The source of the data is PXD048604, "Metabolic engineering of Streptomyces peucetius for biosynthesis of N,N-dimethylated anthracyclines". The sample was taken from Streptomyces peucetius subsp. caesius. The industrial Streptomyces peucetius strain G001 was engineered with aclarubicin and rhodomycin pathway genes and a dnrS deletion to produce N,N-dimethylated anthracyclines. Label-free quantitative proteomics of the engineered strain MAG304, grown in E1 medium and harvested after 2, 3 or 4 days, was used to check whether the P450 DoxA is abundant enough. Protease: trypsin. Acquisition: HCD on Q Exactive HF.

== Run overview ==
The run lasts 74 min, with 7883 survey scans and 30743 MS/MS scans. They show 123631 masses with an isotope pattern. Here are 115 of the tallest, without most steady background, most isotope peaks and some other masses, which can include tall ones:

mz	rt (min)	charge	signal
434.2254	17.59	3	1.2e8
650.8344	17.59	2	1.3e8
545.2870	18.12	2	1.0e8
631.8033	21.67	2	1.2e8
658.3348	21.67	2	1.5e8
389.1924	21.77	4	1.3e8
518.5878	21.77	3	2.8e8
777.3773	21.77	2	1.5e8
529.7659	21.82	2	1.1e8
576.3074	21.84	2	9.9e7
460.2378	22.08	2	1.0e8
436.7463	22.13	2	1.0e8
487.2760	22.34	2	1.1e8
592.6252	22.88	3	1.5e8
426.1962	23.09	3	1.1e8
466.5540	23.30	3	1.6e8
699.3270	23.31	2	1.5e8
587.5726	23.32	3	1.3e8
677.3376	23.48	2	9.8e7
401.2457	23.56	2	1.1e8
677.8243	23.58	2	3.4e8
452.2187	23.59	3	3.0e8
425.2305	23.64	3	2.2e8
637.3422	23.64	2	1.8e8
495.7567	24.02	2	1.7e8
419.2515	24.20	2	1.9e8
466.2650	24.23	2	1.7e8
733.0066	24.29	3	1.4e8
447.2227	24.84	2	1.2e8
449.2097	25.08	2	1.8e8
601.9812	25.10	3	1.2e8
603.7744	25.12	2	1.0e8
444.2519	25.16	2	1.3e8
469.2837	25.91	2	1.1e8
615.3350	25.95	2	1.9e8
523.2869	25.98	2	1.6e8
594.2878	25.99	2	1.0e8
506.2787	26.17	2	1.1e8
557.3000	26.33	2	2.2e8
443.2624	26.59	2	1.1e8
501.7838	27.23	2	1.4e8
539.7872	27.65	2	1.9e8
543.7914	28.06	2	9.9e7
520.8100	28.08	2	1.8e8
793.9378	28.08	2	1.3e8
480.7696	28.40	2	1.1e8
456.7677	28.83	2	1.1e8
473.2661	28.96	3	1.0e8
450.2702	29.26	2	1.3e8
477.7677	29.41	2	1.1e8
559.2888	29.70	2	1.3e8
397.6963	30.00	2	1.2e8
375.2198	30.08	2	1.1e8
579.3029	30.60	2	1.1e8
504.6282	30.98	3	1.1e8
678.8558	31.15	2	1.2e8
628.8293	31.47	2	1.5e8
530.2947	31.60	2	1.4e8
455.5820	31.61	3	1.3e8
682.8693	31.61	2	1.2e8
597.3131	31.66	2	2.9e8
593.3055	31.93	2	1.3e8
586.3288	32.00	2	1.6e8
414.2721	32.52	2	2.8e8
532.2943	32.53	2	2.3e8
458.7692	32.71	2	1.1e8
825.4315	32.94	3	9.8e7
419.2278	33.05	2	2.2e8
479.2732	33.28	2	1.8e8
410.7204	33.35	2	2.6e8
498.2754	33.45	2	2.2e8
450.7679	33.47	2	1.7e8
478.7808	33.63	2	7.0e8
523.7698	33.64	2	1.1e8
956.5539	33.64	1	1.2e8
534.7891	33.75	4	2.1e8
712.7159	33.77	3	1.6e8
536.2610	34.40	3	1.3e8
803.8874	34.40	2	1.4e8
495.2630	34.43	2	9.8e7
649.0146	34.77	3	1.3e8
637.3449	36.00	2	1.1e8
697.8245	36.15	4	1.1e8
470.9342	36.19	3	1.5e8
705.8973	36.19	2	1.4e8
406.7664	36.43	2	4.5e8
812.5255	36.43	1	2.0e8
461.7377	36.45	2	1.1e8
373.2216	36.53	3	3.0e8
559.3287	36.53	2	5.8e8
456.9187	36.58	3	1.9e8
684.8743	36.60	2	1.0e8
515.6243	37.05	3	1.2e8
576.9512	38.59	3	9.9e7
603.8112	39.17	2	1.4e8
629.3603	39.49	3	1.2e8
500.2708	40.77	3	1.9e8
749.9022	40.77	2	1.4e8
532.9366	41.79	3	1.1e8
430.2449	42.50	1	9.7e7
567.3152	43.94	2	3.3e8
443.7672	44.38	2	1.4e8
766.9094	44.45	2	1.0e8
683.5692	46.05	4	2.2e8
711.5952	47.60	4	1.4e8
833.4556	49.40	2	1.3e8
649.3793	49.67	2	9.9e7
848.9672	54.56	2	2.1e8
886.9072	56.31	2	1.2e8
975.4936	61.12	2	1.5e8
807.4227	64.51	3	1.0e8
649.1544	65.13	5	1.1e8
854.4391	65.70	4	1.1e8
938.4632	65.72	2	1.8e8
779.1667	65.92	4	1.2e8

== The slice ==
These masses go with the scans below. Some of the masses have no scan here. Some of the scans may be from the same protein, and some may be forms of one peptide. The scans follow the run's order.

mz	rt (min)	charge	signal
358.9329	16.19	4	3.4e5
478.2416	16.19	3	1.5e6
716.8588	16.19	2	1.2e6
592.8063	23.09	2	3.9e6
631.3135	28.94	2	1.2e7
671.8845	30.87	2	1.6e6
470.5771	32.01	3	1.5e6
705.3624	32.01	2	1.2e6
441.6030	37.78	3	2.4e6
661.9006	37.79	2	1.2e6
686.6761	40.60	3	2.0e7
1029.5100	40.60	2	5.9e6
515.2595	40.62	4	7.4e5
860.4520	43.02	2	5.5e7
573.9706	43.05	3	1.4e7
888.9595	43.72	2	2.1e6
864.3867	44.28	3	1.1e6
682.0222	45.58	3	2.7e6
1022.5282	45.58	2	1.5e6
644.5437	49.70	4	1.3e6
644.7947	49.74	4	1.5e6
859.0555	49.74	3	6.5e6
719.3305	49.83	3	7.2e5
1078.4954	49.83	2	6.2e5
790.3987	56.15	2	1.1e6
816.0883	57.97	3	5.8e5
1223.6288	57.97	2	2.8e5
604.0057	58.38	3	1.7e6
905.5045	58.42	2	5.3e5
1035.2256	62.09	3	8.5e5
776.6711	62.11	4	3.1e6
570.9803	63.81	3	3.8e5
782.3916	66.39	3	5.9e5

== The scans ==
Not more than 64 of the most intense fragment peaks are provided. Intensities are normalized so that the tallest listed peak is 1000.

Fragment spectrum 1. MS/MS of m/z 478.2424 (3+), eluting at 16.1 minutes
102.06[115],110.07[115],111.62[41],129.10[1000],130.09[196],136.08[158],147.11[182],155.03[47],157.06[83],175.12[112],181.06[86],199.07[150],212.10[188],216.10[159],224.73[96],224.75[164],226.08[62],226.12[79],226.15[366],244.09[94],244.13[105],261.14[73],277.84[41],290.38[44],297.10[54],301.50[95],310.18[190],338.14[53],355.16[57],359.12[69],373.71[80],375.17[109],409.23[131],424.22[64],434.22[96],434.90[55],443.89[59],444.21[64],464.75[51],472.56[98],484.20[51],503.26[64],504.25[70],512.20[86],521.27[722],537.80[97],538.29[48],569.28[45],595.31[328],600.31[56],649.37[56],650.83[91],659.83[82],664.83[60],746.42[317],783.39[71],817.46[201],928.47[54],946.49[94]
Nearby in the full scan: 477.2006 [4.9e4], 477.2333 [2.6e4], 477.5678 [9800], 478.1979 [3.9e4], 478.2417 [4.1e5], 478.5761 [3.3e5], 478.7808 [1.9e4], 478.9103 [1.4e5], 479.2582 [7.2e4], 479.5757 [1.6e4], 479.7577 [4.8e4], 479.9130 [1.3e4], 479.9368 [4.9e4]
Matched peaks:
y1 +K	147.11
y2 +Y	310.18
y3 +N	424.22
y4 +P	521.27
y4^2	261.14
y5 +K	649.37
y6 +P	746.42
y6^2	373.71
y7 +A	817.46
y7^2	409.23
y8 +E	946.49
y9^2 +K	537.80
y10^2 +D	595.31
y11^2 +E	659.83
b2 +NE	244.09
b3 +D	359.12
y1-H2O	129.10
y1-NH3	130.09
y4-H2O	503.26
y4-NH3	504.25
y8-H2O	928.47
y8-H2O^2	464.75
y11-H2O^2	650.83
b2-H2O	226.08
a2	216.10
p-NH3^3	472.56
int. PN	212.10
int. PK	226.15
int. DK	244.13
int. PNY	375.17
int. DKEA	444.21
int. PKPNY	600.31
Imm-E	102.06
Imm-Y	136.08
Candidates, best first: {"NEDKEAPKPNYK": "very strong, 99%"}

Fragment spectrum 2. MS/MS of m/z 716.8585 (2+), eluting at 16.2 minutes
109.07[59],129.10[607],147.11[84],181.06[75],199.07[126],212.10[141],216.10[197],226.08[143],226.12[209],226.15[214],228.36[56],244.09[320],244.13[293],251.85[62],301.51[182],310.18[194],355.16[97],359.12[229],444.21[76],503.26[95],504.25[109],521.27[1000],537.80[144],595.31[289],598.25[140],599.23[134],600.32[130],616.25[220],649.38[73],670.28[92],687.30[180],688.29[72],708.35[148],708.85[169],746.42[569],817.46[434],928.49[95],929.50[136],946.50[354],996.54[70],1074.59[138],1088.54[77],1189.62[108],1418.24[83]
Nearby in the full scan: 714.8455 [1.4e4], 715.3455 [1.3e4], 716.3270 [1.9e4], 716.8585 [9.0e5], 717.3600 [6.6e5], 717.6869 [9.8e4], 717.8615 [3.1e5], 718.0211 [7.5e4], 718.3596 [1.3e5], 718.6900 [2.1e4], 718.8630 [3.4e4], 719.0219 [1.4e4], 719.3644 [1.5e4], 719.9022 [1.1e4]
Same neutral mass as scan 1, at another charge and at about the same time. The peaks in common include that scan's y2, y4, y5, y6, y7, y8, y9^2 and y10^2.
Matched peaks:
y1 +K	147.11
y2 +Y	310.18
y4 +PN	521.27
y5 +K	649.38
y6 +P	746.42
y7 +A	817.46
y8 +E	946.50
y9 +K	1074.59
y9^2	537.80
y10 +D	1189.62
y10^2	595.31
b2 +NE	244.09
b3 +D	359.12
b5 +KE	616.25
b6 +A	687.30
y1-H2O	129.10
y4-H2O	503.26
y4-NH3	504.25
y8-H2O	928.49
b2-H2O	226.08
b5-H2O	598.25
b5-NH3	599.23
b6-NH3	670.28
a2	216.10
p-NH3^2	708.35
int. PN	212.10
int. PK	226.15
int. DK	244.13
int. DKEA	444.21
int. PKPNY	600.32
p-NH3^2 iso1	708.85
Candidates, best first: {"NEDKEAPKPNYK": "very strong, 99%"}

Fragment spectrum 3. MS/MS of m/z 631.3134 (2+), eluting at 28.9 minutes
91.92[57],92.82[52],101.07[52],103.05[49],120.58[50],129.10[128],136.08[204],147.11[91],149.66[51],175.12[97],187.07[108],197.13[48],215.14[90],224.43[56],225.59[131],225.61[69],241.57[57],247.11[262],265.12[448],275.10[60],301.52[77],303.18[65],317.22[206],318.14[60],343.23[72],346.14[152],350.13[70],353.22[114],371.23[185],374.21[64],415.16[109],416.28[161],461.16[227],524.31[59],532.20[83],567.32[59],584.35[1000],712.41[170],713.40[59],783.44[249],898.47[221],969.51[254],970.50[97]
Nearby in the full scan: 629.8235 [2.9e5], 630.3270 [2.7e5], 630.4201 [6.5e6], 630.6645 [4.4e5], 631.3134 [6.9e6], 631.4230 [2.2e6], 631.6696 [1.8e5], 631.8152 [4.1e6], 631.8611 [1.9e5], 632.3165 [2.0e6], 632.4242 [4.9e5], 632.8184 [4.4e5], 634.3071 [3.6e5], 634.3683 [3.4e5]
Matched peaks:
y1 +R	175.12
y3 +GA	303.18
y4 +A	374.21
y6 +PL	584.35
y7 +Q	712.41
y8 +A	783.44
y9 +D	898.47
y10 +A	969.51
y6-NH3	567.32
b2-H2O	275.10
b3-H2O	346.14
b4-H2O	461.16
b5-H2O	532.20
a2	265.12
int. AD	187.07
int. YAD	350.13
Imm-Q	101.07
Imm-Y	136.08
Candidates, best first: {"EYADAQPLAGAR": "very strong, 99%"}

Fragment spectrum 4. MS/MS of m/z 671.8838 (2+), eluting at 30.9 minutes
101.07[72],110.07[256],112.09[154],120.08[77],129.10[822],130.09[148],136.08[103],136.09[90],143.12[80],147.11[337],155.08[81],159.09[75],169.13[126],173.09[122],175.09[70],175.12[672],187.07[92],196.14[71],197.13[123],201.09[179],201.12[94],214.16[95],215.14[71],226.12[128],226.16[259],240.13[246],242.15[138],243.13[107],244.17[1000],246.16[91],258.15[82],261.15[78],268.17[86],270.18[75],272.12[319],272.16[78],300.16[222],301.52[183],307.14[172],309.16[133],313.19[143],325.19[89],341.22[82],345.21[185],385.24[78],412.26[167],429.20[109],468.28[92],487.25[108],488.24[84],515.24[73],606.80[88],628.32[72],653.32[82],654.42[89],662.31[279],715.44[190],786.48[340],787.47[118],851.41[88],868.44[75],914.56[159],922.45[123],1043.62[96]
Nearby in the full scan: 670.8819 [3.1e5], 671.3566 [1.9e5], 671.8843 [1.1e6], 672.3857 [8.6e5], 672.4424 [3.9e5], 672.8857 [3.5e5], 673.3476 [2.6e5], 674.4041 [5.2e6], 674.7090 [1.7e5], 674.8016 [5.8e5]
Matched peaks:
y1 +K	147.11
y2 +P	244.17
y3 +T	345.21
y7	715.44
y8 +A	786.48
y9 +K	914.56
y10 +E	1043.62
b2 +AD	187.07
b3 +L	300.16
b4 +E	429.20
b6 +KA	628.32
y1-H2O	129.10
y1-NH3	130.09
y2-H2O	226.16
a3	272.16
int. AGI	242.15
Candidates, best first: {"ADLEKAGITVTPK": "very strong, 99%"}

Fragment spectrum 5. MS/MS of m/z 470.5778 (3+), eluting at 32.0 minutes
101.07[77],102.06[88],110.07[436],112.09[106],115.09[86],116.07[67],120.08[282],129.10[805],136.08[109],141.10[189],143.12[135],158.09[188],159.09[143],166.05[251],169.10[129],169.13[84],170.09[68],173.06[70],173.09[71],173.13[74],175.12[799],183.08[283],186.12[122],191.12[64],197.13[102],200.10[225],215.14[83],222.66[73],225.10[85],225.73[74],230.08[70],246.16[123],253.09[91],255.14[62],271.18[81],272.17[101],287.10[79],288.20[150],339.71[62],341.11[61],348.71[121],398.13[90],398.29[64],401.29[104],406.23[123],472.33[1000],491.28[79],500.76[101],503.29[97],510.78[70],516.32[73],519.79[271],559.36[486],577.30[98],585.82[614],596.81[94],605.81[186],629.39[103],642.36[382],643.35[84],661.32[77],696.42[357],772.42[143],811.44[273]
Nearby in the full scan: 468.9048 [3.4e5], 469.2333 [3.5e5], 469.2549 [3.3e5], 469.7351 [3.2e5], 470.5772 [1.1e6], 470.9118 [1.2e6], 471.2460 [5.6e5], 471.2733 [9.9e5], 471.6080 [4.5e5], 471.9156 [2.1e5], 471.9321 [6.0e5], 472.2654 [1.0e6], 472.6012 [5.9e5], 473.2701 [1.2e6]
Matched peaks:
y1 +R	175.12
y2 +L	288.20
y3 +L	401.29
y5 +SA	559.36
y6 +H	696.42
y6^2	348.71
y7 +D	811.44
y7^2	406.23
y9^2 +GL	491.28
y10^2 +G	519.79
y11^2 +D	577.30
y12^2 +G	605.81
b2 +AQ	200.10
y1-NH3	158.09
y2-NH3	271.18
y6-H2O^2	339.71
y10-H2O^2	510.78
y12-H2O^2	596.81
y13-NH3^2	661.32
b2-NH3	183.08
int. GD	173.06
int. HS	225.10
int. GDG	230.08
int. DH	253.09
int. GDGG	287.10
Imm-Q	101.07
Imm-H	110.07
Imm-R-NH3	112.09
Candidates, best first: {"AQGDGGLDHSALLR": "very strong, 99%"}
Source protein: 2-hydroxy-3-oxopropionate reductase (OGH68_30015, A0ABY6IE81)

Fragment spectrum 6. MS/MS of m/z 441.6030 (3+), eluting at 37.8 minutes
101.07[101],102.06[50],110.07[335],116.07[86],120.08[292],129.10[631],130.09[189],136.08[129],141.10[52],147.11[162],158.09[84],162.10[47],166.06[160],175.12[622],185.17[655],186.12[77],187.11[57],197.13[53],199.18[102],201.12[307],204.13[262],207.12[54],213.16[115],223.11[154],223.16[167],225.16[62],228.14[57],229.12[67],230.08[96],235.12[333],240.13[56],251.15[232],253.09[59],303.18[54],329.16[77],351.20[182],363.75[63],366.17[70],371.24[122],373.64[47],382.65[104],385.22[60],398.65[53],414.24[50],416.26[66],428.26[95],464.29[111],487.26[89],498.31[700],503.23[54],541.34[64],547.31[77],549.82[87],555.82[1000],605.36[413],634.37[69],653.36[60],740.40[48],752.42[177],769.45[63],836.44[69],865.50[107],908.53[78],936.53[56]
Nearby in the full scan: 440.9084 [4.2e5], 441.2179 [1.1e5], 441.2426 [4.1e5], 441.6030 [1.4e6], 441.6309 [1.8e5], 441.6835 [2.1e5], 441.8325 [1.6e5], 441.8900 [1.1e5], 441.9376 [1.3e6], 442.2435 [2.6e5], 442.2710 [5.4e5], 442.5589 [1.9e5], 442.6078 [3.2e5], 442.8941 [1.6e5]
Matched peaks:
y1 +R	175.12
y3 +PV	371.24
y3^2	186.12
y6 +NRQ	769.45
y6^2	385.22
y8^2 +IL	498.31
y9^2 +D	555.82
y10^2 +V	605.36
b2 +IV	213.16
y1-NH3	158.09
y6-NH3	752.42
y7-NH3	865.50
y9-NH3^2	547.31
a2	185.17
int. PV	197.13
int. DI-CO	201.12
int. LN	228.14
int. DI	229.12
Imm-Q	101.07
Candidates, best first: {"IVDILNRQPVR": "very strong, 99%"}
Source protein: Arginine repressor (argR, A0ABY6I586)

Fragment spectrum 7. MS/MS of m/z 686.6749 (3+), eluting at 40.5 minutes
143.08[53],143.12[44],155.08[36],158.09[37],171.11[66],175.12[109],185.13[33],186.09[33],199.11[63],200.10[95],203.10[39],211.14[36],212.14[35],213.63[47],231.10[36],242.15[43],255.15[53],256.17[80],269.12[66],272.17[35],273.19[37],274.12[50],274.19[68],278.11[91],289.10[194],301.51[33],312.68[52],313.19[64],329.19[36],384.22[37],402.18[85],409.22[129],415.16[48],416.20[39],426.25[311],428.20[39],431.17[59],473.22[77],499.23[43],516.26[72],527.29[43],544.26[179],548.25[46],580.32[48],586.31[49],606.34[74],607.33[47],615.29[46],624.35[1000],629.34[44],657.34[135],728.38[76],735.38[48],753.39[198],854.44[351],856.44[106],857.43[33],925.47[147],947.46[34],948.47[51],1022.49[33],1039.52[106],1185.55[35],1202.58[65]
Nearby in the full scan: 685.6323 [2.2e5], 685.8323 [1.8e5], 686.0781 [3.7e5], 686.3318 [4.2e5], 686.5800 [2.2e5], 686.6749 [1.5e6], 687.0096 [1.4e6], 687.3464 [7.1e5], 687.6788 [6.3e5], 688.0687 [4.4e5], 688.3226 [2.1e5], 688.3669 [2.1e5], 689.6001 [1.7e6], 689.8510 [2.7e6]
Matched peaks:
y1 +R	175.12
y2 +P	272.17
y3 +G	329.19
y4 +P	426.25
y4^2	213.63
y5 +T	527.29
y6 +P	624.35
y6^2	312.68
y7 +E	753.39
y8 +T	854.44
y9 +A	925.47
y10 +N	1039.52
y11 +Y	1202.58
b2 +AA	143.08
b3 +L	256.17
b4 +C(cam)	416.20
b5 +G	473.22
b6 +A	544.26
b7 +I	657.34
b8 +A	728.38
b9 +Q	856.44
y1-NH3	158.09
y2-NH3	255.15
y4-NH3	409.22
y6-H2O	606.34
y6-NH3	607.33
y7-H2O	735.38
y10-NH3	1022.49
y11-NH3	1185.55
a7	629.34
int. PG	155.08
int. PT-CO	171.11
int. AL	185.13
int. NA	186.09
int. PT	199.11
int. AQ	200.10
int. TE-CO	203.10
int. TE	231.10
int. GAI	242.15
int. LC(cam)	274.12
int. YN	278.11
int. C(cam)GA	289.10
int. IAQ	313.19
int. AIAQ	384.22
int. ALC(cam)G	402.18
Candidates, best first: {"AALC(cam)GAIAQYNATEPTPGPR": "very strong, 99%"}

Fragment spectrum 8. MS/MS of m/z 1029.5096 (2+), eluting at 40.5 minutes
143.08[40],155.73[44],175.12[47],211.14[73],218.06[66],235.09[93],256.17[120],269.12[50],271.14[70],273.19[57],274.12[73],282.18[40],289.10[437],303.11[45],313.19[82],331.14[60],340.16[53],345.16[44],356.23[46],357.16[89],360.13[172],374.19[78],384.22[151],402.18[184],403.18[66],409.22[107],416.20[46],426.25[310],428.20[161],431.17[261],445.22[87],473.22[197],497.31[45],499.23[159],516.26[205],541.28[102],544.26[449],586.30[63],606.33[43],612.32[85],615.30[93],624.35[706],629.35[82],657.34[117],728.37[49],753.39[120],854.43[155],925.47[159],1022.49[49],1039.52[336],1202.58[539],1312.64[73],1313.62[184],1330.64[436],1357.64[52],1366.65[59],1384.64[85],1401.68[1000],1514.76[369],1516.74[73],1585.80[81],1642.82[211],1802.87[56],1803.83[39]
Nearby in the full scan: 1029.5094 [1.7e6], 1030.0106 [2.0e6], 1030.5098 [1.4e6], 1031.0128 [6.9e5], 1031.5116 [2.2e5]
The same neutral mass as scan 7, in a different charge state and at about the same time. The peaks in common include scan 7's y1, y4, y6, y7, y8, y9, y10 and y11.
Matched peaks:
y1 +R	175.12
y4 +PGP	426.25
y6 +PT	624.35
y7 +E	753.39
y8 +T	854.43
y9 +A	925.47
y10 +N	1039.52
y11 +Y	1202.58
y12 +Q	1330.64
y13 +A	1401.68
y14 +I	1514.76
y15 +A	1585.80
y16 +G	1642.82
b2 +AA	143.08
b3 +L	256.17
b4 +C(cam)	416.20
b5 +G	473.22
b6 +A	544.26
b7 +I	657.34
b8 +A	728.37
y4-NH3	409.22
y6-H2O	606.33
y10-NH3	1022.49
y12-H2O	1312.64
y12-NH3	1313.62
y13-NH3	1384.64
a5	445.22
a6	516.26
a7	629.35
int. C(cam)G	218.06
int. LC(cam)	274.12
int. C(cam)GA	289.10
int. IAQ	313.19
int. LC(cam)G	331.14
int. ALC(cam)	345.16
int. AIAQ	384.22
int. ALC(cam)G	402.18
Candidates, best first: {"AALC(cam)GAIAQYNATEPTPGPR": "very strong, 99%"}

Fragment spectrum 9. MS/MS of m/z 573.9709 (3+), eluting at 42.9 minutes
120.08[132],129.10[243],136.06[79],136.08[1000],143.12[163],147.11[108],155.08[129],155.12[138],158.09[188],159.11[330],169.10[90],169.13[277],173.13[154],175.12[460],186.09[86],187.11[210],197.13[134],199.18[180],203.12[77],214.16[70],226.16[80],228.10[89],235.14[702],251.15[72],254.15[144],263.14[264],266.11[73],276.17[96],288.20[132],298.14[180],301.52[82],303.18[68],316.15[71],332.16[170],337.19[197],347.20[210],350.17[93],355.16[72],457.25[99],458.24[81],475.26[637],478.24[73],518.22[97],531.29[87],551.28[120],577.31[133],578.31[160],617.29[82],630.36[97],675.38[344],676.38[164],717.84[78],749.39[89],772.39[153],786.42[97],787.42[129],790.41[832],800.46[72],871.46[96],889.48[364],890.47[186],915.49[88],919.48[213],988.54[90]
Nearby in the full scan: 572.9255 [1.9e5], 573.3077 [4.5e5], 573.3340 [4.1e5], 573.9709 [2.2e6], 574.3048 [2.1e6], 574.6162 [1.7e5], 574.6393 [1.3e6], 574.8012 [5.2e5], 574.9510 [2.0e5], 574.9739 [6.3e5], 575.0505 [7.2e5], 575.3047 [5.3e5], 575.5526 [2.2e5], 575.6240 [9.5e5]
Matched peaks:
y1 +R	175.12
y2 +T	276.17
y3 +A	347.20
y4 +Q	475.26
y6 +TV	675.38
y7 +D	790.41
y8 +V	889.48
y9 +V	988.54
b2 +YV	263.14
b3 +S	350.17
y1-NH3	158.09
y4-H2O	457.25
y4-NH3	458.24
y7-H2O	772.39
y8-H2O	871.46
b3-H2O	332.16
b6-H2O	617.29
a2	235.14
int. GP	155.08
int. VS-CO	159.11
int. VS-H2O	169.10
int. PV-CO	169.13
int. VS	187.11
int. PV	197.13
int. GPV	254.15
int. SVE-H2O	298.14
int. SVE	316.15
Imm-Y	136.08
Candidates, best first: {"YVSVEGPVVDTVQATR": "very strong, 99%"}

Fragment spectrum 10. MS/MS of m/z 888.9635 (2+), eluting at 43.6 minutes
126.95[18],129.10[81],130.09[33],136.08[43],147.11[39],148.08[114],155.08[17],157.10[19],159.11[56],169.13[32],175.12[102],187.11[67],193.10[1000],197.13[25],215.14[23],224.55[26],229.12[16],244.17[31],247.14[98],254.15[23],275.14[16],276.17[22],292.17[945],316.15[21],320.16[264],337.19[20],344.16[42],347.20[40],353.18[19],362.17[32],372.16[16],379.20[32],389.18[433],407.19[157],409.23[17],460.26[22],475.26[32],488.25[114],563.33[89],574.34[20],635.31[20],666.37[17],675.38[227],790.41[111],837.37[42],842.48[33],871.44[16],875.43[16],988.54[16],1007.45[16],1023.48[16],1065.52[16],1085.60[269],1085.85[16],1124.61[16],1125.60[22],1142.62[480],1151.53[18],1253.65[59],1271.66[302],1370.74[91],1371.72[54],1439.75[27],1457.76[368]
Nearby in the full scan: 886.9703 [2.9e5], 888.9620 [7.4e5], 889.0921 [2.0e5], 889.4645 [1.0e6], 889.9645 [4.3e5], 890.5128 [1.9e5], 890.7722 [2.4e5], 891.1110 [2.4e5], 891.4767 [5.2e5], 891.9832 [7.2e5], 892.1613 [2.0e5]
Against scan 9, this peptide measures about 57.02 Da heavier. Recurring here: scan 9's y1, y2, y3, y4, y6, y7 and y9. Moved by the same mass: that scan's b2 to 320.16, b3 to 407.19.
Matched peaks:
y1 +R	175.12
y2 +T	276.17
y3 +A	347.20
y4 +Q	475.26
y5 +V	574.34
y6 +T	675.38
y7 +D	790.41
y9 +VV	988.54
y10 +P	1085.60
y11 +G	1142.62
y12 +E	1271.66
y13 +V	1370.74
y14 +S	1457.76
b2 +(cam)-YV	320.16
b3 +S	407.19
b5 +VE	635.31
y11-H2O	1124.61
y11-NH3	1125.60
y12-H2O	1253.65
y14-H2O	1439.75
b3-H2O	389.18
b4-H2O	488.25
a1	193.10
a2	292.17
a3	379.20
int. GP	155.08
int. VS-CO	159.11
int. PV-CO	169.13
int. VS	187.11
int. PV	197.13
int. VE	229.12
int. GPV	254.15
int. SVE	316.15
Imm-Y	136.08
Candidates, best first: {"(cam)-YVSVEGPVVDTVQATR": "moderate, 70%"}

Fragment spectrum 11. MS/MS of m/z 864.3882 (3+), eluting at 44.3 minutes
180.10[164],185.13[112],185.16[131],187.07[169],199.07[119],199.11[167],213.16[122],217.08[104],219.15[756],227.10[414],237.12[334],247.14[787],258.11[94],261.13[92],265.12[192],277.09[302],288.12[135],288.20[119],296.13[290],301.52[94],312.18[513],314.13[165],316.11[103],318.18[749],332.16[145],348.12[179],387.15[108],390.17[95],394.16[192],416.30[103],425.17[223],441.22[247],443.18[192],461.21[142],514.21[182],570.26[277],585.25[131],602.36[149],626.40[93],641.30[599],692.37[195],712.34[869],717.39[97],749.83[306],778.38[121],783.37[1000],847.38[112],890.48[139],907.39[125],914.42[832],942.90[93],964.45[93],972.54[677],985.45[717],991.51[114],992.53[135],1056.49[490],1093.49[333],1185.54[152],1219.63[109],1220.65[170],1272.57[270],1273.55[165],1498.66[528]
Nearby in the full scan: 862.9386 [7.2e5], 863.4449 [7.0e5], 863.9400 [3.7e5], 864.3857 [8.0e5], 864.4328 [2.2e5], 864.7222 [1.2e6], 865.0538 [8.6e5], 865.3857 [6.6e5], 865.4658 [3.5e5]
Matched peaks:
y2 +HR	312.18
y3 +E	441.22
y4 +E	570.26
y5 +A	641.30
y6 +A	712.34
y7 +A	783.37
y8 +M	914.42
y9 +A	985.45
y10 +A	1056.49
y11 +E	1185.54
y12 +S	1272.57
y14 +PE	1498.66
y14^2	749.83
y17^2 +GEE	907.39
y18^2 +A	942.90
b2 +FV	247.14
b3 +A	318.18
b7	778.38
b9 +GE	964.45
b10 +E	1093.49
a2	219.15
int. AL	185.13
int. GE	187.07
int. ES-H2O	199.07
int. EP-CO	199.11
int. ES	217.08
int. EP	227.10
int. EAG	258.11
int. LM(ox)	261.13
int. M(ox)E	277.09
int. SEA	288.12
int. PES-H2O	296.13
int. PES	314.13
int. GEE	316.11
int. ALM(ox)	332.16
int. M(ox)EA	348.12
int. EAGE	387.15
int. LM(ox)E	390.17
int. EPES	443.18
int. ALM(ox)E	461.21
int. PESEA	514.21
int. PESEAA	585.25
Candidates, best first: {"FVALM(ox)EAGEEPESEAAMAAAEEHR": "very strong, 99%"}

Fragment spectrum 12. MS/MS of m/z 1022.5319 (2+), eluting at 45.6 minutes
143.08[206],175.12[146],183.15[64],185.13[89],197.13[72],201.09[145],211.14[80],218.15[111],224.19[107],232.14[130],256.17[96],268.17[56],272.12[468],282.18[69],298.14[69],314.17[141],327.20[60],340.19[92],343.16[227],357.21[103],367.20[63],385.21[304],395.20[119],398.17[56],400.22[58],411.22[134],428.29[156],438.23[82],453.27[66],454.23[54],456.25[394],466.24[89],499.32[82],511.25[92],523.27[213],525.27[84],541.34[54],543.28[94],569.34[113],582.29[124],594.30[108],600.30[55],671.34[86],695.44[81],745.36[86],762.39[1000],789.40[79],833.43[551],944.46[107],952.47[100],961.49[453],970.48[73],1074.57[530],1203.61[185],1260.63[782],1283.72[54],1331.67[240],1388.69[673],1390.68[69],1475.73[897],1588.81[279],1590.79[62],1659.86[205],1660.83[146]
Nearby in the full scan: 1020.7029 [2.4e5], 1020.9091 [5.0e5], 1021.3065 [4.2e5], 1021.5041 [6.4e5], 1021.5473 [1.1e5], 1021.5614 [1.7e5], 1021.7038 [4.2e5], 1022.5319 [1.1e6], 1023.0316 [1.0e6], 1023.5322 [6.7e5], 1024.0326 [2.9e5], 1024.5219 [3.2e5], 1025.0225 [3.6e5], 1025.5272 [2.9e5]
Matched peaks:
y1 +R	175.12
y2 +G	232.14
y3 +Y	395.20
y4 +A	466.24
y5 +G	523.27
y6 +A	594.30
y8 +PA	762.39
y9 +A	833.43
y10 +Q	961.49
y11 +I	1074.57
y12 +E	1203.61
y13 +G	1260.63
y14 +A	1331.67
y15 +G	1388.69
y16 +S	1475.73
y17 +L	1588.81
y18 +A	1659.86
b2 +AA	143.08
b3 +E	272.12
b4 +I	385.21
b5 +A	456.25
b6 +L	569.34
b11	970.48
y8-NH3	745.36
y10-NH3	944.46
b4-H2O	367.20
b5-H2O	438.23
b11-H2O	952.47
a4	357.21
a6	541.34
int. IA	185.13
int. AE	201.09
int. AEI	314.17
Candidates, best first: {"AAEIALSGAGEIQAPAAGAYGR": "very strong, 99%"}

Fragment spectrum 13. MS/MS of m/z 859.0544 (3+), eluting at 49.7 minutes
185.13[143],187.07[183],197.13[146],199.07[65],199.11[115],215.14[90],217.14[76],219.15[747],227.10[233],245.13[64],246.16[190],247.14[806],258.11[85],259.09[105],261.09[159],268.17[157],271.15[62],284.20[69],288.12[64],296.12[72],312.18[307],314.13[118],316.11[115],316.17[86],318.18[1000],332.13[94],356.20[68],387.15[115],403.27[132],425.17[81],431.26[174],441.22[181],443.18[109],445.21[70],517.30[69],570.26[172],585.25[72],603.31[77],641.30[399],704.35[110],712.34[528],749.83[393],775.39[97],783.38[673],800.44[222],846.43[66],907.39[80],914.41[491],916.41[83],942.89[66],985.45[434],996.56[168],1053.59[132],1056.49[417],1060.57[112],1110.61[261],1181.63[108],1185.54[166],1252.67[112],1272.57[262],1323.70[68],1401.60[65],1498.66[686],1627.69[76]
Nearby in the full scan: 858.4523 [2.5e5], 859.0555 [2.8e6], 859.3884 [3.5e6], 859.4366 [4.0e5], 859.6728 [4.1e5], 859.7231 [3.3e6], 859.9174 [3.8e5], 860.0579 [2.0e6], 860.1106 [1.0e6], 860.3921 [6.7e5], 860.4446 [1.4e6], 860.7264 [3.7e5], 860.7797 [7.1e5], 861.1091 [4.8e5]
Against scan 11, the neutral mass is about 16.00 Da lighter. The peaks in common include scan 11's y9, y10, y11, y12, y14, y14^2, y17^2 and y18^2.
Matched peaks:
y2 +HR	312.18
y3 +E	441.22
y4 +E	570.26
y5 +A	641.30
y6 +A	712.34
y7 +A	783.38
y8 +M	914.41
y9 +A	985.45
y10 +A	1056.49
y11 +E	1185.54
y12 +S	1272.57
y13 +E	1401.60
y14 +P	1498.66
y14^2	749.83
y15 +E	1627.69
y17^2 +GE	907.39
y18^2 +A	942.89
b2 +FV	247.14
b3 +A	318.18
b4 +L	431.26
a2	219.15
a4	403.27
int. AL	185.13
int. GE	187.07
int. EP-CO	199.11
int. LM-CO	217.14
int. EP	227.10
int. LM	245.13
int. EAG	258.11
int. EE	259.09
int. ME	261.09
int. VAL	284.20
int. SEA	288.12
int. PES-H2O	296.12
int. PES	314.13
int. GEE	316.11
int. ALM	316.17
int. MEA	332.13
int. EAGE	387.15
int. EPES	443.18
int. ALME	445.21
int. PESEAA	585.25
Candidates, best first: {"FVALMEAGEEPESEAAMAAAEEHR": "very strong, 99%"}

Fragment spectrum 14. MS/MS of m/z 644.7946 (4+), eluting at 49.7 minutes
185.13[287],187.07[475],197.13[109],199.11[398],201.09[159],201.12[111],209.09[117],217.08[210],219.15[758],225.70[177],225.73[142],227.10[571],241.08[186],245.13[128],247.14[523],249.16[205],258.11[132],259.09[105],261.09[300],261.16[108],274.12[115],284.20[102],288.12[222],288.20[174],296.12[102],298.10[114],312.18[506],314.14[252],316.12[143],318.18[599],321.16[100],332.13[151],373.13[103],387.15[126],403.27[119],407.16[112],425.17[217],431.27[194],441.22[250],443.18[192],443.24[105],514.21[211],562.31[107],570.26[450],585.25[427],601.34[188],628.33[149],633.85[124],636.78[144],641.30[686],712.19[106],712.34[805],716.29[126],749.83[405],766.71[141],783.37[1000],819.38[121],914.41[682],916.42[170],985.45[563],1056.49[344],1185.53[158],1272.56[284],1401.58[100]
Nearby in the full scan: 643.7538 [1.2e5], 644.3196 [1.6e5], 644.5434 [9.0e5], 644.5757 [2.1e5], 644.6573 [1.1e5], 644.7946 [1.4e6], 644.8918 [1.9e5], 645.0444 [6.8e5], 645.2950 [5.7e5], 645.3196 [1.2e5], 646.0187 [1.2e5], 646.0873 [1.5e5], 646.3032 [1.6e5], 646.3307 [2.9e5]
Matched peaks:
y2 +HR	312.18
y3 +E	441.22
y4 +E	570.26
y5 +A	641.30
y5^2	321.16
y6 +A	712.34
y7 +A	783.37
y8 +M	914.41
y9 +A	985.45
y10 +A	1056.49
y11 +E	1185.53
y12 +S	1272.56
y12^2	636.78
y14^2 +PE	749.83
b2 +FV	247.14
b3 +A	318.18
b4 +L	431.27
b5 +M	562.31
a2	219.15
a4	403.27
int. AL	185.13
int. GE	187.07
int. EP-CO	199.11
int. EA	201.09
int. EP-H2O	209.09
int. ES	217.08
int. EP	227.10
int. EE-H2O	241.08
int. LM	245.13
int. EAG	258.11
int. EE	259.09
int. ME	261.09
int. AAM	274.12
int. VAL	284.20
int. SEA	288.12
int. PES-H2O	296.12
int. GEE-H2O	298.10
int. PES	314.14
int. GEE	316.12
int. MEA	332.13
int. EAGE	387.15
int. EPES	443.18
int. PESEA	514.21
int. PESEAA	585.25
Candidates, best first: {"FVALMEAGEEPESEAAMAAAEEHR picked at isotope +1": "very strong, 99%"}

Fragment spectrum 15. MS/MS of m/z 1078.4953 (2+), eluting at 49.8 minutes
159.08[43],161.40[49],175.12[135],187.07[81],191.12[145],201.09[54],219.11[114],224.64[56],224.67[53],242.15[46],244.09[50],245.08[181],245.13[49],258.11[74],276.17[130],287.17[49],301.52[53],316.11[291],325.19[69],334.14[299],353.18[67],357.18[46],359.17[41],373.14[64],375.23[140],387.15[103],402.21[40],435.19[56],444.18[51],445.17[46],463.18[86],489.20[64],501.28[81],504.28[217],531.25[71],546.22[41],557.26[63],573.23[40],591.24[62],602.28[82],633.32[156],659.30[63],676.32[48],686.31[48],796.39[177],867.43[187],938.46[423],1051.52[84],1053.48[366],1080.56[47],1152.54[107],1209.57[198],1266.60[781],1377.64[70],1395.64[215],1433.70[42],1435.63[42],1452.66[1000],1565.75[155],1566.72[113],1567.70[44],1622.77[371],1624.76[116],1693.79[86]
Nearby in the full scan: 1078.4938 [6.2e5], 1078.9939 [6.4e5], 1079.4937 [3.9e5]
Matched peaks:
y1 +R	175.12
y2 +T	276.17
y3 +V	375.23
y4 +E	504.28
y5 +E	633.32
y6 +Y	796.39
y7 +A	867.43
y8 +A	938.46
y9 +D	1053.48
y11 +GV	1209.57
y12 +G	1266.60
y13 +E	1395.64
y14 +G	1452.66
y15 +L	1565.75
y16 +G	1622.77
y17 +A	1693.79
b2 +FA	219.11
b3 +D	334.14
b4 +E	463.18
b6 +AG	591.24
y13-H2O	1377.64
y14-NH3	1435.63
b4-H2O	445.17
b6-H2O	573.23
b7-H2O	686.31
a2	191.12
a4	435.19
int. AD-CO	159.08
int. AD	187.07
int. EA	201.09
int. AGL	242.15
int. GEG	244.09
int. DE	245.08
int. EAG	258.11
int. ADE	316.11
int. GLGE	357.18
int. DEAG	373.14
int. ADEA	387.15
Candidates, best first: {"FADEAGLGEGGVDAAYEEVTR": "very strong, 99%"}

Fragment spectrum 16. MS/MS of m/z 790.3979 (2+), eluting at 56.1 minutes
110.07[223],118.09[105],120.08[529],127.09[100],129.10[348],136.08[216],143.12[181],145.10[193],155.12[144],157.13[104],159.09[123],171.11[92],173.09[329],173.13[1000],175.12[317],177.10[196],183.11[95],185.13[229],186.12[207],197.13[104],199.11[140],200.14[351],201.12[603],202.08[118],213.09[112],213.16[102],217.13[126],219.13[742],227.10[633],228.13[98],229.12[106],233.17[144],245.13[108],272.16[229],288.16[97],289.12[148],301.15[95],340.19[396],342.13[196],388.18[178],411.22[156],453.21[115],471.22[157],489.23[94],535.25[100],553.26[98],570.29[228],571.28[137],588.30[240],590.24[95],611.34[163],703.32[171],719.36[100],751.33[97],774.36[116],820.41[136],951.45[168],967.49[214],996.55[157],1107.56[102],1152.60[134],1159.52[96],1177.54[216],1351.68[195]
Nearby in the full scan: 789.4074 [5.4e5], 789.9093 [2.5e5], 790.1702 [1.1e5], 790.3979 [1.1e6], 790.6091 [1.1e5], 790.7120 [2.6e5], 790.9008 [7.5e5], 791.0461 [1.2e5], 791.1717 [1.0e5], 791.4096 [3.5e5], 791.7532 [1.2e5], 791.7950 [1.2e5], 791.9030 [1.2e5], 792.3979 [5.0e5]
Matched peaks: no ion series assigned
Candidates, best first: no peptide assigned

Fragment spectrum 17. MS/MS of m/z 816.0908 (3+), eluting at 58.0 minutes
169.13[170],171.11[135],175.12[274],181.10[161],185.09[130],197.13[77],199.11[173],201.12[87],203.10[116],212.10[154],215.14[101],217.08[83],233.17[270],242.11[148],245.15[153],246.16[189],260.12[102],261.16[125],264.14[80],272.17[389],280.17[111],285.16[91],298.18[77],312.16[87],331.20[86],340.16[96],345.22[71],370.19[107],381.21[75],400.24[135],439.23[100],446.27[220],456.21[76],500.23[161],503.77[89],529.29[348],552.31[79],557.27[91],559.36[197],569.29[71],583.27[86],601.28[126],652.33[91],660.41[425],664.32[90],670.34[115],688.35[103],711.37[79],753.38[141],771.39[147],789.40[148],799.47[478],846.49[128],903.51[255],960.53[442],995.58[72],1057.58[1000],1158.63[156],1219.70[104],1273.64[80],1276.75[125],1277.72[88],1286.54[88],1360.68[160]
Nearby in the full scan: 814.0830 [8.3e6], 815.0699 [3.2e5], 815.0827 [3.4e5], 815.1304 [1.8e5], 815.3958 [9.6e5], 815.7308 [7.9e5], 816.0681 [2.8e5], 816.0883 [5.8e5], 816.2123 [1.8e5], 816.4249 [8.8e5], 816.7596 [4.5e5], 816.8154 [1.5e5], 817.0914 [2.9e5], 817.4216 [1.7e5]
Matched peaks:
y1 +R	175.12
y2 +A	246.16
y3 +V	345.22
y4 +T	446.27
y5 +L	559.36
y6 +T	660.41
y7 +W	846.49
y8 +G	903.51
y9 +G	960.53
y10 +P	1057.58
y10^2	529.29
y11 +T	1158.63
y13 +SD	1360.68
b2 +TT	203.10
b3 +G	260.12
b7	688.35
b8 +T	789.40
b2-H2O	185.09
b3-H2O	242.11
b5-H2O	456.21
b7-H2O	670.34
b8-H2O	771.39
int. VA	171.11
int. TP-H2O	181.10
int. TL-H2O	197.13
int. TP	199.11
int. TV	201.12
int. PGG	212.10
int. TL	215.14
int. DT	217.08
int. PTV-H2O	280.17
int. PTV	298.18
int. PTVSD	500.23
int. PTVSDT	601.28
Candidates, best first: {"TTGVDTLTPTVSDTPGGWTLTVAR": "very strong, 99%"}

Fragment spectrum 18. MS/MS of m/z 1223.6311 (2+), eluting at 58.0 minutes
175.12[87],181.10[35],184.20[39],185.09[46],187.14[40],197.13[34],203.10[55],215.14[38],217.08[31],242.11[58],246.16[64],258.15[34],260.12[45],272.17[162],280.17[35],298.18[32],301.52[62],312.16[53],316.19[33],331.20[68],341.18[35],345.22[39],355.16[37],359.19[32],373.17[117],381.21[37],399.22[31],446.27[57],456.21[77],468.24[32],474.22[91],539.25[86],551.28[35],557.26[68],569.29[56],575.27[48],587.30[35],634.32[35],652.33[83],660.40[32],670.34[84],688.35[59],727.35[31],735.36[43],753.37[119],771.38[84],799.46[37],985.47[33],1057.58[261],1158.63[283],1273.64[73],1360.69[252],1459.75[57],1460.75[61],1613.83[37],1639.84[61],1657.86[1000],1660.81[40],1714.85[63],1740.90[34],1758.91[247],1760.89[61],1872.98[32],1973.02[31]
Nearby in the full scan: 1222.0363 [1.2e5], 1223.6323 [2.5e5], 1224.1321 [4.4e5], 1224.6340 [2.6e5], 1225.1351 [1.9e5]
The same neutral mass as scan 17, at another charge and at about the same time. The peaks in common include that scan's y1, y2, y3, y4, y6, y10, y11 and y13.
Matched peaks:
y1 +R	175.12
y2 +A	246.16
y3 +V	345.22
y4 +T	446.27
y6 +TL	660.40
y10	1057.58
y11 +T	1158.63
y12 +D	1273.64
y13 +S	1360.69
y14 +V	1459.75
y16 +PT	1657.86
y17 +T	1758.91
y19 +TL	1973.02
b2 +TT	203.10
b3 +G	260.12
b4 +V	359.19
b5 +D	474.22
b6 +T	575.27
b7 +L	688.35
y16-H2O	1639.84
y17-H2O	1740.90
b2-H2O	185.09
b3-H2O	242.11
b4-H2O	341.18
b5-H2O	456.21
b6-H2O	557.26
b7-H2O	670.34
b8-H2O	771.38
a4	331.20
int. TL-CO	187.14
int. TL-H2O	197.13
int. TL	215.14
int. DT	217.08
int. TGV	258.15
int. PTV-H2O	280.17
int. PTV	298.18
int. TLT	316.19
int. TGVD	373.17
int. TPTV	399.22
y14 iso1	1460.75
Candidates, best first: {"TTGVDTLTPTVSDTPGGWTLTVAR": "very strong, 99%"}

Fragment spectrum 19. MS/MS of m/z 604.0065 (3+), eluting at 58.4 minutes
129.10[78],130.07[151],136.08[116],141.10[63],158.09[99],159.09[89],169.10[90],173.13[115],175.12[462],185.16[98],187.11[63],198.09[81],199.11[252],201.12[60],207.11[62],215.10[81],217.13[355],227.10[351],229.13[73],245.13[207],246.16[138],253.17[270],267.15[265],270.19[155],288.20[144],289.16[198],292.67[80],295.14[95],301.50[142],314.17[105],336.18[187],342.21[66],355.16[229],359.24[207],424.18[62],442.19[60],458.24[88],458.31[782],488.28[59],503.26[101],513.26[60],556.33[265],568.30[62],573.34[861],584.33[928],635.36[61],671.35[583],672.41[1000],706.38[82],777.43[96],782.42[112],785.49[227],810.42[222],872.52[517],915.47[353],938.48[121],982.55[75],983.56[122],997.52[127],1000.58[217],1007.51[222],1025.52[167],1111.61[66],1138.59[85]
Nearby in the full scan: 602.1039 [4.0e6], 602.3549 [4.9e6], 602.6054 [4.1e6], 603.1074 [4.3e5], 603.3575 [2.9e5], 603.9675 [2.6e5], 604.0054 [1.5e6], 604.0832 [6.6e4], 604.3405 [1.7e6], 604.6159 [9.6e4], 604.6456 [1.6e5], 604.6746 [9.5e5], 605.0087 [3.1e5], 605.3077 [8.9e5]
Matched peaks:
y1 +R	175.12
y2 +A	246.16
y3 +L	359.24
y4 +V	458.31
y5 +D	573.34
y6 +V	672.41
y7 +L	785.49
y8 +S	872.52
y9 +Q	1000.58
b2 +LR	270.19
b4 +WQ	584.33
b4^2	292.67
b6 +PE	810.42
b7 +Q	938.48
b8 +S	1025.52
b8^2	513.26
b9 +L	1138.59
y1-NH3	158.09
y2-NH3	229.13
y3-NH3	342.21
y9-NH3	983.56
y10-H2O	1111.61
b2-NH3	253.17
b8-H2O	1007.51
a4	556.33
a8	997.52
int. SL-CO	173.13
int. VD-CO	187.11
int. PE-CO	199.11
int. SL	201.12
int. VD	215.10
int. PE	227.10
int. VDV	314.17
int. QPE	355.16
int. PEQS	442.19
int. RWQP	568.30
Imm-W	159.09
Candidates, best first: {"LRWQPEQSLVDVLAR": "very strong, 99%"}

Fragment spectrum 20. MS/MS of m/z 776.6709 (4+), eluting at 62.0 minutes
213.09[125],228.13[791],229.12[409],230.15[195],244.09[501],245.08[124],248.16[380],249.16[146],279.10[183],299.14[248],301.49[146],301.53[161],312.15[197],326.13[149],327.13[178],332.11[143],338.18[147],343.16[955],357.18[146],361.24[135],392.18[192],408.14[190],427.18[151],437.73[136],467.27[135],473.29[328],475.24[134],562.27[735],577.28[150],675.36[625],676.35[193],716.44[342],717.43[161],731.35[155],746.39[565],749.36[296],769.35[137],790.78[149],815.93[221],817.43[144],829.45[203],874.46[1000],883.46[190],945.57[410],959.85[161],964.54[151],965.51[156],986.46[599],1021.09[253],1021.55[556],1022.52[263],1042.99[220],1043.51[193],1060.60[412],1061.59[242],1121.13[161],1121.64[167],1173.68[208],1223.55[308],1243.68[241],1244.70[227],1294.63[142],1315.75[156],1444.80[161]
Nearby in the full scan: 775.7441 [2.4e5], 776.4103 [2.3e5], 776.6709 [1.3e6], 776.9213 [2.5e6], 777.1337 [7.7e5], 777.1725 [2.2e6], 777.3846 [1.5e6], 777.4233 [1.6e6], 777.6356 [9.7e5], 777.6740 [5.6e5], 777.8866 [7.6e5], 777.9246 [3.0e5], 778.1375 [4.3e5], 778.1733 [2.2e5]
Matched peaks:
y2 +TK	248.16
y3 +L	361.24
y6 +NQL	716.44
y8 +TK	945.57
y8^2	473.29
y9 +D	1060.60
y10 +L	1173.68
y11 +A	1244.70
y12 +A	1315.75
y13 +E	1444.80
y17^2	964.54
y18^2 +L	1021.09
y20^2 +SI	1121.13
y21^3 +E	790.78
y23^3 +YD	883.46
b2 +VQ	228.13
b3 +D	343.16
b18^2	1022.52
y2-H2O	230.15
b3-NH3	326.13
int. DES	332.11
int. QDL	357.18
int. DLY	392.18
int. YDE	408.14
Candidates, best first: {"VQDLYDESILQQKVEAALDTKNQLLTK": "very strong, 99%"}

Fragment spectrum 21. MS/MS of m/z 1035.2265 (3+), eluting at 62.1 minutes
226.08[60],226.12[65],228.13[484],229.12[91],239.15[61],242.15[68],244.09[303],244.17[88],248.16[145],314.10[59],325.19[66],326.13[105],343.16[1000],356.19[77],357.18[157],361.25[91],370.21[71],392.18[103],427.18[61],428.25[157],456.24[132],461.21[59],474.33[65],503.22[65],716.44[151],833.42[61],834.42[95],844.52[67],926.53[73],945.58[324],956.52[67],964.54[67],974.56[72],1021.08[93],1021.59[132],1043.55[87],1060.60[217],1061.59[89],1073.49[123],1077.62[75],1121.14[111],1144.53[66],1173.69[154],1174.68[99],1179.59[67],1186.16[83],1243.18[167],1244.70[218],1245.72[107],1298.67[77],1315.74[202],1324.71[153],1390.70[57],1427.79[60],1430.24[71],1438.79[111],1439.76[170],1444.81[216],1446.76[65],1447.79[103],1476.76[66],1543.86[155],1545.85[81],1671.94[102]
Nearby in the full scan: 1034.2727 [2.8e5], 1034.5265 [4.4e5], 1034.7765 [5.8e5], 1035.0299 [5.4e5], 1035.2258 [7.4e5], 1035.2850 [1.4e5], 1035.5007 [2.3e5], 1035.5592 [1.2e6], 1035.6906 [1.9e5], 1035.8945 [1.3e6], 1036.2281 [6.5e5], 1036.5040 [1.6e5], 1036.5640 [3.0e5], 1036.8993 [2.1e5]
The same neutral mass as scan 20, at another charge and at about the same time. Recurring here: scan 20's y9, y10, y11, y12, y13, y17^2, y18^2 and y20^2.
Matched peaks:
y2 +TK	248.16
y3 +L	361.25
y4 +L	474.33
y6 +NQ	716.44
y7 +K	844.52
y8 +T	945.58
y9 +D	1060.60
y10 +L	1173.69
y11 +A	1244.70
y12 +A	1315.74
y13 +E	1444.81
y14 +V	1543.86
y15 +K	1671.94
y17^2 +QQ	964.54
y18^2 +L	1021.08
y19^2 +I	1077.62
y20^2 +S	1121.14
y22^2 +DE	1243.18
y23^2 +Y	1324.71
y25^2 +DL	1438.79
b2 +VQ	228.13
b3 +D	343.16
b4 +L	456.24
y9-NH3	1043.55
y13-NH3	1427.79
y25-NH3^2	1430.24
b3-NH3	326.13
a4	428.25
int. DL	229.12
int. LQ	242.15
int. QD	244.09
int. NQL	356.19
int. QDL	357.18
int. LQQ	370.21
int. DLY	392.18
y18^2 iso1	1021.59
Candidates, best first: {"VQDLYDESILQQKVEAALDTKNQLLTK": "very strong, 99%"}

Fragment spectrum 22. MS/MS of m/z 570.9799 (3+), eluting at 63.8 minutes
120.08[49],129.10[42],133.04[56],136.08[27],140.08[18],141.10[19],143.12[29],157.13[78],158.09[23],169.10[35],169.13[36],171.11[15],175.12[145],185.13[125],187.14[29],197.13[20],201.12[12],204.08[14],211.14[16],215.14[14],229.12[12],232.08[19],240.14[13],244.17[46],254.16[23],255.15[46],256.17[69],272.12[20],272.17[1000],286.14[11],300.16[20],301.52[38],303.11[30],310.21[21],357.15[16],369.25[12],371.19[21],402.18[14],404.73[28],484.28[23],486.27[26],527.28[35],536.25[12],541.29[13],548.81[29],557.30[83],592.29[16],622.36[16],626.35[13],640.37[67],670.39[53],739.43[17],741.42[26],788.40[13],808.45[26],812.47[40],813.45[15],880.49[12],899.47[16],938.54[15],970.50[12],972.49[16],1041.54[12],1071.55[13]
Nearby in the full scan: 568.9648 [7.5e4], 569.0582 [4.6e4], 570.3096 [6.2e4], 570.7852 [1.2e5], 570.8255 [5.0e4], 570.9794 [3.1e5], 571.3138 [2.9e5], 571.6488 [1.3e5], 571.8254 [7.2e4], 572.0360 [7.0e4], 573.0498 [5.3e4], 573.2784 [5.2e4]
Matched peaks:
y1 +R	175.12
y2 +P	272.17
y4 +VD	486.27
y5 +A	557.30
y6 +L	670.39
y7 +A	741.42
y8 +A	812.47
y9 +C(cam)	972.49
y10 +V	1071.55
b2 +LA	185.13
b3 +A	256.17
b4 +L	369.25
b5 +D	484.28
b6 +G	541.29
b7 +V	640.37
b8 +V	739.43
b9 +C(cam)	899.47
b10 +A	970.50
b11 +A	1041.54
y1-NH3	158.09
y2-H2O	254.16
y2-NH3	255.15
y10-H2O^2	527.28
b7-H2O	622.36
a2	157.13
int. AV-CO	143.12
int. AV	171.11
int. LD-CO	201.12
int. C(cam)A-CO	204.08
int. LD	229.12
int. C(cam)A	232.08
int. LDG	286.14
int. ALD	300.16
int. C(cam)AA	303.11
int. AALD	371.19
int. VC(cam)AA	402.18
Imm-C(cam)	133.04
Candidates, best first: {"LAALDGVVC(cam)AALAVDPR": "very strong, 99%"}

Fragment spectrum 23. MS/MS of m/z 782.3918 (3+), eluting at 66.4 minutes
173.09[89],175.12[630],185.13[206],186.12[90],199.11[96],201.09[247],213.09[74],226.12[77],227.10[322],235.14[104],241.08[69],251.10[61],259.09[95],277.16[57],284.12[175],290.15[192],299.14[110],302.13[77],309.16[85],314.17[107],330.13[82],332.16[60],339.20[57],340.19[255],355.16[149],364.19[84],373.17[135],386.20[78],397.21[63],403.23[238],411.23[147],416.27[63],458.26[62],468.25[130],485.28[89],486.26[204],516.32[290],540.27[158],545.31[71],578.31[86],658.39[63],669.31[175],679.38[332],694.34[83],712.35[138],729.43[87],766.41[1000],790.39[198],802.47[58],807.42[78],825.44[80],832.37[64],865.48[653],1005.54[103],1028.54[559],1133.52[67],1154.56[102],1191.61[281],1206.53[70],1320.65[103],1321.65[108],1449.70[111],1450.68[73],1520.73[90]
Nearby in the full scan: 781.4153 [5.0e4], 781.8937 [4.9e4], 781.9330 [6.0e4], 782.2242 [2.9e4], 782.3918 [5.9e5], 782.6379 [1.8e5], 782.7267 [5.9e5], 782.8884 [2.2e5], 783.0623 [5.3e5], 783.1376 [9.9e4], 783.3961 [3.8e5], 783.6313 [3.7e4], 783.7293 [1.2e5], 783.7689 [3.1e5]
Matched peaks:
y1 +R	175.12
y2 +D	290.15
y3 +L	403.23
y4 +L	516.32
y5 +Y	679.38
y6 +S	766.41
y7 +V	865.48
y8 +Y	1028.54
y9 +Y	1191.61
y10 +E	1320.65
y11 +E	1449.70
y12 +A	1520.73
b2 +IA	185.13
b3 +E	314.17
b5 +TA	486.26
b7 +PE	712.35
b8 +I	825.44
b11 +AEE	1154.56
y3-NH3	386.20
b4-H2O	397.21
b5-H2O	468.25
b7-H2O	694.34
b8-H2O	807.42
a5	458.26
int. TA	173.09
int. PE-CO	199.11
int. AE	201.09
int. PE	227.10
int. EE-H2O	241.08
int. SY	251.10
int. EE	259.09
int. YL	277.16
int. AET-H2O	284.12
int. AET	302.13
int. AEE	330.13
int. PEI	340.19
int. SYL	364.19
int. AETA	373.17
int. APEI	411.23
int. PEIAE	540.27
int. PEIAEE	669.31
y10 iso1	1321.65
Candidates, best first: {"IAETAPEIAEEYYVSYLLDR": "very strong, 99%"}

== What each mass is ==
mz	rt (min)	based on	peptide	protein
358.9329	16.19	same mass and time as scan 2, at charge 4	NEDKEAPKPNYK	-
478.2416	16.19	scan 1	NEDKEAPKPNYK	-
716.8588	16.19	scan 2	NEDKEAPKPNYK	-
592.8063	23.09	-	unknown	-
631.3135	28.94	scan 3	EYADAQPLAGAR	-
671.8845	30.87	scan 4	ADLEKAGITVTPK	-
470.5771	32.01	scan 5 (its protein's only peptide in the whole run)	AQGDGGLDHSALLR	2-hydroxy-3-oxopropionate reductase (A0ABY6IE81) (rests on one peptide)
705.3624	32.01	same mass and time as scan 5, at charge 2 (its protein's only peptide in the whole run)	AQGDGGLDHSALLR	2-hydroxy-3-oxopropionate reductase (A0ABY6IE81) (rests on one peptide)
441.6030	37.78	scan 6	IVDILNRQPVR	argR
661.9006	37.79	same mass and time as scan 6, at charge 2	IVDILNRQPVR	argR
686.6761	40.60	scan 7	AALC(cam)GAIAQYNATEPTPGPR	-
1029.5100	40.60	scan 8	AALC(cam)GAIAQYNATEPTPGPR	-
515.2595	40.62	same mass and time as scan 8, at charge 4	AALC(cam)GAIAQYNATEPTPGPR	-
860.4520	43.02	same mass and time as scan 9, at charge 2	YVSVEGPVVDTVQATR	-
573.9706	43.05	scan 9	YVSVEGPVVDTVQATR	-
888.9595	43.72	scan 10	(cam)-YVSVEGPVVDTVQATR (uncertain)	-
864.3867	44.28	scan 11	FVALM(ox)EAGEEPESEAAMAAAEEHR	-
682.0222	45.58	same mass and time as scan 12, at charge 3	AAEIALSGAGEIQAPAAGAYGR	-
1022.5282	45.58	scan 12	AAEIALSGAGEIQAPAAGAYGR	-
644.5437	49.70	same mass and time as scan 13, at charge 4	FVALMEAGEEPESEAAMAAAEEHR	-
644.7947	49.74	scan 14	FVALMEAGEEPESEAAMAAAEEHR picked at isotope +1	-
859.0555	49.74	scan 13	FVALMEAGEEPESEAAMAAAEEHR	-
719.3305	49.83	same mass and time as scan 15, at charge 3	FADEAGLGEGGVDAAYEEVTR	-
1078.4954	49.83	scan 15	FADEAGLGEGGVDAAYEEVTR	-
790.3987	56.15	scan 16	unknown	-
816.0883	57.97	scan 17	TTGVDTLTPTVSDTPGGWTLTVAR	-
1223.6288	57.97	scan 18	TTGVDTLTPTVSDTPGGWTLTVAR	-
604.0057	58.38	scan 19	LRWQPEQSLVDVLAR	-
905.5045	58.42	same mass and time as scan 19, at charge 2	LRWQPEQSLVDVLAR	-
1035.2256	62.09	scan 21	VQDLYDESILQQKVEAALDTKNQLLTK	-
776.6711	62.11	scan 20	VQDLYDESILQQKVEAALDTKNQLLTK	-
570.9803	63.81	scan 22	LAALDGVVC(cam)AALAVDPR	-
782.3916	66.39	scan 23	IAETAPEIAEEYYVSYLLDR	-